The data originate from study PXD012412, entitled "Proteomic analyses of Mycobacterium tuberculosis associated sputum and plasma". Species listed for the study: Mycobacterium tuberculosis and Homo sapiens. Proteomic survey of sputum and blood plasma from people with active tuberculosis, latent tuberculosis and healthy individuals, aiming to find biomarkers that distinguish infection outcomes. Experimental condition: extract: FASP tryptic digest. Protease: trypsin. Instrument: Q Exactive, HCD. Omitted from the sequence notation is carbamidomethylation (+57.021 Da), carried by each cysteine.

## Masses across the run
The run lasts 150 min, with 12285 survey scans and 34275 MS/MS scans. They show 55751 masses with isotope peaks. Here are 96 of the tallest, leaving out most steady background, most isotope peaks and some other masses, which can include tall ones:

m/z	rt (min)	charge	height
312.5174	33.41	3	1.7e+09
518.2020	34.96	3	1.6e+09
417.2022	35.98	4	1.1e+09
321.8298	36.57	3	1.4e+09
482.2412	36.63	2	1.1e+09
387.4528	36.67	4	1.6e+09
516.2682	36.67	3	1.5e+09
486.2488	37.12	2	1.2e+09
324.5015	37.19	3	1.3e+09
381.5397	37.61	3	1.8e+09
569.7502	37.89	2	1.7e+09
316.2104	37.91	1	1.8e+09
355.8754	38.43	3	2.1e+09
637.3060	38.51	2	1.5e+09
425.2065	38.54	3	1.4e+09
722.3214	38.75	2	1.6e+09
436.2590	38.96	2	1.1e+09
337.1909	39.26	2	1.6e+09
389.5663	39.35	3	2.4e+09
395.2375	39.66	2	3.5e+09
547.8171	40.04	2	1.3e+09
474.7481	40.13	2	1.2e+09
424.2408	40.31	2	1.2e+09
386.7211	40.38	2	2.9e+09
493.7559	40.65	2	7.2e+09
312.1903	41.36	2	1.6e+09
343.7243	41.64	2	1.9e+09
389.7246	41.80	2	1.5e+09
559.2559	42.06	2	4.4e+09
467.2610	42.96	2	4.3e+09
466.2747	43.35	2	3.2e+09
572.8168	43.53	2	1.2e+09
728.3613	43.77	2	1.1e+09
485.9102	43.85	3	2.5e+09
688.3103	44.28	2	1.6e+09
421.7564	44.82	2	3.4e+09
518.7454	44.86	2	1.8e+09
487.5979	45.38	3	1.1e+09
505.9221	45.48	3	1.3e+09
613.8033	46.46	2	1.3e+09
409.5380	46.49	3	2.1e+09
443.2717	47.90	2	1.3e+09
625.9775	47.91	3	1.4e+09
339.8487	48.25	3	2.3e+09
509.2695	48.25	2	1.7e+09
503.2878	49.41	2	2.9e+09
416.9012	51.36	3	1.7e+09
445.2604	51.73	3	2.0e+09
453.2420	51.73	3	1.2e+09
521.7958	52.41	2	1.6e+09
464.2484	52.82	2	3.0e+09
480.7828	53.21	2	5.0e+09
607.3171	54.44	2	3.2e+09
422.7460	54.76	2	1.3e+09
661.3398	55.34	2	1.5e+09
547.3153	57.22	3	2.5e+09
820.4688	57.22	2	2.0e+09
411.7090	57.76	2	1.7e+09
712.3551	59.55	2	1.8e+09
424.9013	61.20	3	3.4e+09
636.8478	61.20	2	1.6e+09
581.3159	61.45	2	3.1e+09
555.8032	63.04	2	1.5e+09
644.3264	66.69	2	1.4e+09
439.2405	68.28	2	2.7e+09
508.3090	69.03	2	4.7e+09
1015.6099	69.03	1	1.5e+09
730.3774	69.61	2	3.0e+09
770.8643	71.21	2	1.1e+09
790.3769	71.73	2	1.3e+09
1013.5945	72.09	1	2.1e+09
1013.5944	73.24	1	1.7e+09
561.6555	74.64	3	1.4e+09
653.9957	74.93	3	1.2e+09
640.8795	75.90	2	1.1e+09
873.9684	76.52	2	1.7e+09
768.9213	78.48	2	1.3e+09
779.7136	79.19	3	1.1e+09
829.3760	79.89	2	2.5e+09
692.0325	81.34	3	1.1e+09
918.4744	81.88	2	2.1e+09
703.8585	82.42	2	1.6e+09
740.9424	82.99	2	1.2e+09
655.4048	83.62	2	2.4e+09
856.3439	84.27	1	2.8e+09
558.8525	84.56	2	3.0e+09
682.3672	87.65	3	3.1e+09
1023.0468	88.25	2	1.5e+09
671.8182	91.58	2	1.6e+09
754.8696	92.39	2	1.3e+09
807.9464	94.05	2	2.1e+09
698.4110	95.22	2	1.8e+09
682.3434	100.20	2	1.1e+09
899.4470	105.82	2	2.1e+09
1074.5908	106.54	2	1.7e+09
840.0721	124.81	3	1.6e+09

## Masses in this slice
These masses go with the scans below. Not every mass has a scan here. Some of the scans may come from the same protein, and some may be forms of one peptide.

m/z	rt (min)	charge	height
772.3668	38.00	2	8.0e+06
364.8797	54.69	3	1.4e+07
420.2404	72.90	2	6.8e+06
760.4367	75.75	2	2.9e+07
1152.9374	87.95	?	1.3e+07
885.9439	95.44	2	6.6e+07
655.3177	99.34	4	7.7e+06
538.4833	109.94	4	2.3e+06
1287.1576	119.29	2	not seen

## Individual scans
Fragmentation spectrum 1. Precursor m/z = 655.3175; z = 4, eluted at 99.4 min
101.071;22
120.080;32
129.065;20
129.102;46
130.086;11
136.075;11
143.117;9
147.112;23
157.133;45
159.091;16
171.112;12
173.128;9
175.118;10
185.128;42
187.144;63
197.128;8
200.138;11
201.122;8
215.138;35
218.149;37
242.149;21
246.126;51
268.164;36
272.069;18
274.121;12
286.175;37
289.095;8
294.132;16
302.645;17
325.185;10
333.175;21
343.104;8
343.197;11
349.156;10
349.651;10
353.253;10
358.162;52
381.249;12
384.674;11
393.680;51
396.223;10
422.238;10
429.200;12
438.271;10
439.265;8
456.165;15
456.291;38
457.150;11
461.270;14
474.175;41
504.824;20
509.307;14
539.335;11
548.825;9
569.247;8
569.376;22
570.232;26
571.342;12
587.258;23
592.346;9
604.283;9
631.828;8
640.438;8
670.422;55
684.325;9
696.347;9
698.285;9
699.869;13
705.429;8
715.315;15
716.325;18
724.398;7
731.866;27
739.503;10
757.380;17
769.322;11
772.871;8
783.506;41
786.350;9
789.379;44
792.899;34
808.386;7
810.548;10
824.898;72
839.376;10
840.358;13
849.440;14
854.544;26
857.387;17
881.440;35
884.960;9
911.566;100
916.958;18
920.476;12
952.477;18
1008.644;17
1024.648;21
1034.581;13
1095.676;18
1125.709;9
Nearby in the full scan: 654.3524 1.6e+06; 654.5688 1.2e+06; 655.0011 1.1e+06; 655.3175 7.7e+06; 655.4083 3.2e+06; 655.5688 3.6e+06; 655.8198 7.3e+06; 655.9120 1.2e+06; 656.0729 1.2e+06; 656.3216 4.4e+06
Leading candidate: QCANLQAAIADAEQRGEM[Oxidation]ALKDAK (firm, 99%)
Fragment assignments:
- 101.071: a1
- 129.102: y1-H2O
- 130.086: y1-NH3
- 147.112: y1
- 200.138: y2-H2O
- 201.122: y2-NH3
- 218.149: y2
- 272.069: b2-NH3
- 289.095: b2
- 333.175: y3
- 343.104: b3-NH3
- 456.165: b4-H2O
- 457.150: b4-NH3
- 461.270: y4
- 474.175: b4
- 569.247: b5-H2O
- 570.232: b5-NH3
- 587.258: b5
- 631.828: y11++
- 696.347: y12++
- 698.285: b6-NH3
- 699.869: y13-CH4SO++
- 715.315: b6
- 731.866: y13++
- 757.380: y14-CH4SO++
- 769.322: b7-NH3
- 786.350: b7
- 789.379: y14++
- 792.899: y15-CH4SO++
- 824.898: y15++
- 839.376: b8-H2O
- 840.358: b8-NH3
- 849.440: y16-CH4SO++
- 857.387: b8
- 881.440: y16++
- 884.960: y17-CH4SO++
- 916.958: y17++
- 920.476: y18-CH4SO++
- 952.477: y18++

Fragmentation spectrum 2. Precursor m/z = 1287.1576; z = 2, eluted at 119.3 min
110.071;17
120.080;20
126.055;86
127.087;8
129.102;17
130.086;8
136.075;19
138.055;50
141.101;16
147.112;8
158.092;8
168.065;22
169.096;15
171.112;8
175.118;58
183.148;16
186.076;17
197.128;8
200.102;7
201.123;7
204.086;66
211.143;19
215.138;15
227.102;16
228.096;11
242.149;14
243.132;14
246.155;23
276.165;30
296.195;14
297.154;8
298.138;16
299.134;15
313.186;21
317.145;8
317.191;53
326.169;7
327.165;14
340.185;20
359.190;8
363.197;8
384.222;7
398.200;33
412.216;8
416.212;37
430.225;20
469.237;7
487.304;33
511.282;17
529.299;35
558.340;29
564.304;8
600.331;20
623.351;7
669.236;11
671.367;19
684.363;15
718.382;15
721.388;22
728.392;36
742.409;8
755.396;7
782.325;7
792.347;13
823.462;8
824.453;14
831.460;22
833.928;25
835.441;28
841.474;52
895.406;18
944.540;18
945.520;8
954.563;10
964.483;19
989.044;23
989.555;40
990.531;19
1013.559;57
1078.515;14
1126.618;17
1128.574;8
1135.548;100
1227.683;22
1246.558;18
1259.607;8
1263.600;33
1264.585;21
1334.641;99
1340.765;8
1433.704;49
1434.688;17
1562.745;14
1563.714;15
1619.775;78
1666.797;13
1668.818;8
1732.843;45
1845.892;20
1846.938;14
Leading candidate: AVSSAIAQLLGEVAQGNENYAGIAAR (firm, 99%)
Fragment assignments:
- 136.075: imm. Y
- 158.092: y1-NH3
- 171.112: b2
- 175.118: y1
- 200.102: AQ internal
- 242.149: QL internal
- 246.155: y2
- 313.186: IAQ internal
- 317.191: y3
- 327.165: b4-H2O
- 359.190: SSAI internal
- 384.222: AIAQ internal
- 398.200: b5-H2O
- 416.212: b5
- 487.304: y5
- 511.282: b6-H2O
- 529.299: b6
- 558.340: y6
- 600.331: b7
- 721.388: y7
- 728.392: b8
- 823.462: b9-H2O
- 824.453: b9-NH3
- 835.441: y8
- 841.474: b9
- 954.563: b10
- 964.483: y9
- 1078.515: y10
- 1135.548: y11
- 1246.558: y12-NH3
- 1263.600: y12
- 1334.641: y13
- 1433.704: y14
- 1562.745: y15
- 1619.775: y16
- 1732.843: y17

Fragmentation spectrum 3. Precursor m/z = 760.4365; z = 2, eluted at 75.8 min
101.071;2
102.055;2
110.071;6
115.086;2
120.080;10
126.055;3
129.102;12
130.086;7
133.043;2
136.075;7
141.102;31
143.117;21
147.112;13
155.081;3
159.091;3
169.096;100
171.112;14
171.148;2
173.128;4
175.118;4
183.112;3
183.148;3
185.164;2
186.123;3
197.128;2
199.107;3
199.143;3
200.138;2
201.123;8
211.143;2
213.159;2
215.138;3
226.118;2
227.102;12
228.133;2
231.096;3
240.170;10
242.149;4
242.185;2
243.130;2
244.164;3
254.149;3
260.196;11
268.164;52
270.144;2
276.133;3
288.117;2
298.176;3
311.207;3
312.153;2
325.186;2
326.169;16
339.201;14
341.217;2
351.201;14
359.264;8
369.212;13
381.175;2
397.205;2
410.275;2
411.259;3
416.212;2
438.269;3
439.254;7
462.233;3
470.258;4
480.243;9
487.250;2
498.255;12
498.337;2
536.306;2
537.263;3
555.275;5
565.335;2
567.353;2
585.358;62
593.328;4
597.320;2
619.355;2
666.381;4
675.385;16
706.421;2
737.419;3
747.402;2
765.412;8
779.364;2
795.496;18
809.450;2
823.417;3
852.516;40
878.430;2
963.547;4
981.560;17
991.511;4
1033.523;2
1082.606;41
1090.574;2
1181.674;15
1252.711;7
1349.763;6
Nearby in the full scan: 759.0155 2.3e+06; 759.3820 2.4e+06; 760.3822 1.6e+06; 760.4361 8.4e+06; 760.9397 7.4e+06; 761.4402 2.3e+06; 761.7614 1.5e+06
Leading candidate: AVPAVTEGPIPEVLK (firm, 99%)
Fragment assignments:
- 102.055: imm. E
- 129.102: y1-H2O
- 130.086: y1-NH3
- 141.102: PA-CO internal
- 143.117: a2
- 147.112: y1
- 155.081: GP internal
- 169.096: PA internal
- 171.112: b2
- 173.128: VT-CO internal
- 183.112: VT-H2O internal
- 183.148: PI-CO internal
- 185.164: VL-CO internal
- 197.128: VP internal
- 199.107: PE-CO internal
- 201.123: VT internal
- 211.143: PI internal
- 213.159: VL internal
- 227.102: PE internal
- 231.096: TE internal
- 240.170: a3
- 242.185: y2-H2O
- 260.196: y2
- 268.164: b3
- 288.117: TEG internal
- 311.207: a4
- 326.169: PEV internal
- 339.201: b4
- 359.264: y3
- 369.212: PAVT internal
- 397.205: EGPI internal
- 410.275: a5
- 438.269: b5
- 439.254: IPEV internal
- 498.255: PAVTE internal
- 536.306: PIPEV internal
- 555.275: PAVTEG internal
- 567.353: y5-H2O
- 585.358: y5
- 666.381: y13-H2O++
- 675.385: y13++
- 795.496: y7
- 852.516: y8
- 963.547: y9-H2O
- 981.560: y9
- 1082.606: y10
- 1181.674: y11
- 1252.711: y12
- 1349.763: y13

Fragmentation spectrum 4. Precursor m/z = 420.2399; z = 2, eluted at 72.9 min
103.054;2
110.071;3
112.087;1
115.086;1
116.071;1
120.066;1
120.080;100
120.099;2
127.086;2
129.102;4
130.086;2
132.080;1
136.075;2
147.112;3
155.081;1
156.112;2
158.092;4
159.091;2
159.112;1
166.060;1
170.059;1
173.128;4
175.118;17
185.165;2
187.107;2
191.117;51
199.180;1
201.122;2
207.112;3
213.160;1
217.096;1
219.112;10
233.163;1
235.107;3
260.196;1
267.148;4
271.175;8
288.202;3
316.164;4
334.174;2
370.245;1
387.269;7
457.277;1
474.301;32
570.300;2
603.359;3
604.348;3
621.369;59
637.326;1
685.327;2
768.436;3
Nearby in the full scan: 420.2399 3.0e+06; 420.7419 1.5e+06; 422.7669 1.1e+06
Leading candidate: AFFSVLR (firm, 99%)
Fragment assignments:
- 112.087: imm. R-NH3
- 120.080: imm. F
- 158.092: y1-NH3
- 159.112: SV-CO internal
- 175.118: y1
- 185.165: VL-CO internal
- 187.107: SV internal
- 191.117: a2
- 207.112: FS-CO internal
- 213.160: VL internal
- 217.096: FS-H2O internal
- 219.112: b2
- 235.107: FS internal
- 271.175: y2-NH3
- 288.202: y2
- 316.164: FSV-H2O internal
- 334.174: FSV internal
- 370.245: y3-NH3
- 387.269: y3
- 457.277: y4-NH3
- 474.301: y4
- 603.359: y5-H2O
- 604.348: y5-NH3
- 621.369: y5
- 768.436: y6

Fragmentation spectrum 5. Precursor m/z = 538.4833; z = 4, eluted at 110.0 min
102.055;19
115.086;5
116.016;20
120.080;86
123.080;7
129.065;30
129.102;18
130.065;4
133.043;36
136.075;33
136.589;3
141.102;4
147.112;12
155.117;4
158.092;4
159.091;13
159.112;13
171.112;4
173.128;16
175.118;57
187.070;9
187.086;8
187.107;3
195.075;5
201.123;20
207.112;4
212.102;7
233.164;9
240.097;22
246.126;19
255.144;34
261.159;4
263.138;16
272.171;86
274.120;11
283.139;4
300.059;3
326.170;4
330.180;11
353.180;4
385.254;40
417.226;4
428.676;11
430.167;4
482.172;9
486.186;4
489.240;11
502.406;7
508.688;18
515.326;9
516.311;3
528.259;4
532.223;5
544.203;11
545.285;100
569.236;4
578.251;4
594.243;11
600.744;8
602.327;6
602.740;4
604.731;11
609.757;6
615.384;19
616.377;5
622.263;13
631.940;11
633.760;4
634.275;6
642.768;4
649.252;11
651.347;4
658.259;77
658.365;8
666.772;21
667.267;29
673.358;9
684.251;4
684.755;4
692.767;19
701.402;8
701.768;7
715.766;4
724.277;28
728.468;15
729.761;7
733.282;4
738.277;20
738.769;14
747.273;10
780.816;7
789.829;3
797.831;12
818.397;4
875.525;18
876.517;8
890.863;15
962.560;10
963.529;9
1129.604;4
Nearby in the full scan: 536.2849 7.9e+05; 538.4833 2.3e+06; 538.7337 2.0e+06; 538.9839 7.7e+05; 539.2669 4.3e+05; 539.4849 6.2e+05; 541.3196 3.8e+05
Leading candidate: unassigned

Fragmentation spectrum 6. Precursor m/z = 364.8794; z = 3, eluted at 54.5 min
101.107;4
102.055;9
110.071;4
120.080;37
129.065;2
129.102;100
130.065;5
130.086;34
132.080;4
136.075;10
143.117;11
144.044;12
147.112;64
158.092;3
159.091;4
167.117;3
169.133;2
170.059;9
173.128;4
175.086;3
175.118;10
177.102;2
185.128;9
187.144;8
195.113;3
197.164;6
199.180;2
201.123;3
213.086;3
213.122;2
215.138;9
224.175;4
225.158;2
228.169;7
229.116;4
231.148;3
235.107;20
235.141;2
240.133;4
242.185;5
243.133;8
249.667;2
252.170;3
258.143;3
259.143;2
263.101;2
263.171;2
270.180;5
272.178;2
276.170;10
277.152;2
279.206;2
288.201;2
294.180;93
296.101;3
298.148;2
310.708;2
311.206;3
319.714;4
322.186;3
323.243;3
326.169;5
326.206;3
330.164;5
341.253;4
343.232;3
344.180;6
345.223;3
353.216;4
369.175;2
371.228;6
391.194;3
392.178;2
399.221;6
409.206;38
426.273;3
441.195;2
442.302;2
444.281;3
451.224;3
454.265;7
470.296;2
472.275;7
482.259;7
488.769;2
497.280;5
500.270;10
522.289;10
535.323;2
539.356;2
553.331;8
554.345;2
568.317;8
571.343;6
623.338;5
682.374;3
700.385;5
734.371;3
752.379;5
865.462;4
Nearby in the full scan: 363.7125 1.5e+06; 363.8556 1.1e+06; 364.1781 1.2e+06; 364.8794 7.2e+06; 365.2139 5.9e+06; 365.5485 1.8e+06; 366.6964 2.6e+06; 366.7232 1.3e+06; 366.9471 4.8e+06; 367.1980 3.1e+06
Leading candidate: KLITDEFVK (tentative, 60%)
Fragment assignments:
- 101.107: a1
- 102.055: imm. E
- 120.080: imm. F
- 129.102: y1-H2O
- 130.086: y1-NH3
- 147.112: y1
- 169.133: b3-H2O++
- 224.175: b2-H2O
- 225.158: b2-NH3
- 228.169: y2-H2O
- 242.185: b2
- 330.164: ITD internal
- 522.289: y4
- 553.331: b5-H2O
- 571.343: b5
- 682.374: b6-H2O
- 700.385: b6

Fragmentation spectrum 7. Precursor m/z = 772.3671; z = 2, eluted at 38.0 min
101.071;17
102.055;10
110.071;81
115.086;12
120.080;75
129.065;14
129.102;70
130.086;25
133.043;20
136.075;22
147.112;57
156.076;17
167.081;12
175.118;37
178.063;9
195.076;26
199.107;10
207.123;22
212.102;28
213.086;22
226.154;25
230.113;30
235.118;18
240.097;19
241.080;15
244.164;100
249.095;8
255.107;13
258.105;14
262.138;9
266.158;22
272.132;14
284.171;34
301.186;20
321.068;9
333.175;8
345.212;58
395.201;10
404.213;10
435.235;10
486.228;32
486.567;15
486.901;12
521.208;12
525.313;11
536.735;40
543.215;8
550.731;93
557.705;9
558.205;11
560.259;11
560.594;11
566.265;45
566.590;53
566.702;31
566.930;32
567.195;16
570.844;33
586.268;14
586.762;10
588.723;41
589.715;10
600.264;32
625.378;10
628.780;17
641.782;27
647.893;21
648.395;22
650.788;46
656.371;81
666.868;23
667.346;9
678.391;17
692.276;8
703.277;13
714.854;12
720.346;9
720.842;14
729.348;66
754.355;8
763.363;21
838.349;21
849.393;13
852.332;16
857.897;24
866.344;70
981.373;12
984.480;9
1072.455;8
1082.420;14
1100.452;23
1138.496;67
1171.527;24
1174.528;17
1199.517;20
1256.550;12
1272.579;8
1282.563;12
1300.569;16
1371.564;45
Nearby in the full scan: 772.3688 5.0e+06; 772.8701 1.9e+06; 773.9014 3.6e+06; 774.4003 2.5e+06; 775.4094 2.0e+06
Leading candidate: DRVDCGYPHVTPK (firm, 99%)
Fragment assignments:
- 110.071: imm. H
- 129.102: y1-H2O
- 130.086: y1-NH3
- 133.043: imm. C(cam)
- 136.075: imm. Y
- 147.112: y1
- 226.154: y2-H2O
- 244.164: y2
- 255.107: b2-NH3
- 272.132: b2
- 345.212: y3
- 435.235: PHVT internal
- 486.228: b4
- 550.731: b9++
- 600.264: b10++
- 641.782: b11-H2O++
- 650.788: b11++
- 678.391: y6
- 703.277: b6
- 714.854: y12++
- 763.363: p-H2O++
- 838.349: a7
- 866.344: b7
- 1072.455: a9
- 1100.452: b9
- 1171.527: a10
- 1199.517: b10
- 1272.579: a11
- 1282.563: b11-H2O
- 1300.569: b11

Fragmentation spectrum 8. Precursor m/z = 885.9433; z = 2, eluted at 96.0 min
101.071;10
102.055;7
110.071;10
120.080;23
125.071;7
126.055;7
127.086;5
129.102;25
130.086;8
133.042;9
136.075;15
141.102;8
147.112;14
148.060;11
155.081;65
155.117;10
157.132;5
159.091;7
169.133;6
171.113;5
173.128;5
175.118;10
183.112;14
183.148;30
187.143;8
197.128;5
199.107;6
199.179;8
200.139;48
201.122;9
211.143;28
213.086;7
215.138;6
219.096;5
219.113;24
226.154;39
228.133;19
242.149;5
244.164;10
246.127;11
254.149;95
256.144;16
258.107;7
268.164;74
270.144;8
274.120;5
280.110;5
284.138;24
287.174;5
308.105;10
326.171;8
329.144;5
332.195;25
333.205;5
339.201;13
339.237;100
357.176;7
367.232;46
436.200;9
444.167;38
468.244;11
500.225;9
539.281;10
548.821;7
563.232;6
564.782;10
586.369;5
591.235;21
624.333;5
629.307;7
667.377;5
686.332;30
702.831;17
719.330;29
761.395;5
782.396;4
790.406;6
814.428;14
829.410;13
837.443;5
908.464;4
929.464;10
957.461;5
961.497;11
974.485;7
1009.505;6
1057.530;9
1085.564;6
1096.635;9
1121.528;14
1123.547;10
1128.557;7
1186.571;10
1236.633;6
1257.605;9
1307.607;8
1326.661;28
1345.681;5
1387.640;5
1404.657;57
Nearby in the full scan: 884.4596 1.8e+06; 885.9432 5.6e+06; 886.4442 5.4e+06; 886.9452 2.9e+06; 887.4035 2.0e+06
Leading candidate: IPGVPWCFKPLQEAE (firm, 99%)
Fragment assignments:
- 101.071: imm. Q
- 102.055: imm. E
- 120.080: imm. F
- 133.042: imm. C(cam)
- 148.060: y1
- 159.091: imm. W
- 183.148: a2
- 211.143: b2
- 219.096: y2
- 254.149: PGV internal
- 268.164: b3
- 329.144: QEA internal
- 339.201: PLQ internal
- 339.237: a4
- 367.232: b4
- 436.200: CFK internal
- 444.167: PWC internal
- 468.244: PLQE internal
- 539.281: PLQEA internal
- 591.235: PWCF internal
- 686.332: y6
- 702.831: y11++
- 719.330: PWCFK internal
- 814.428: y7
- 829.410: y14++
- 929.464: a8
- 957.461: b8
- 961.497: y8
- 1085.564: b9
- 1121.528: y9
- 1307.607: y10
- 1387.640: y11-NH3
- 1404.657: y11

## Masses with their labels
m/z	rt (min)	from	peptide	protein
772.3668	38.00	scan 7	DRVDCGYPHVTPK	TFF3
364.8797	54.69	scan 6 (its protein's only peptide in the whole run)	KLITDEFVK (uncertain)	TRO (or a close relative), if the peptide is right (rests on one peptide)
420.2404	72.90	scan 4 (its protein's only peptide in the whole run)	AFFSVLR	IDO1 (rests on one peptide)
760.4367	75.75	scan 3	AVPAVTEGPIPEVLK	CTSD
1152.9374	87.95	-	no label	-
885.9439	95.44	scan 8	IPGVPWCFKPLQEAE	TFF3
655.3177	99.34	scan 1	QCANLQAAIADAEQRGEM[Oxidation]ALKDAK	KRT6A (or a close relative), a contaminant
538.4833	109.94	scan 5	no label	-
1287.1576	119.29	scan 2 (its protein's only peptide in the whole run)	AVSSAIAQLLGEVAQGNENYAGIAAR	TLN1 (rests on one peptide)

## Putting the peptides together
- Scans 7 and 8: 2 peptides of Trefoil factor 3 (TFF3, Q07654). These scans cover residues 38-50 and 63-77 of its 80 residues.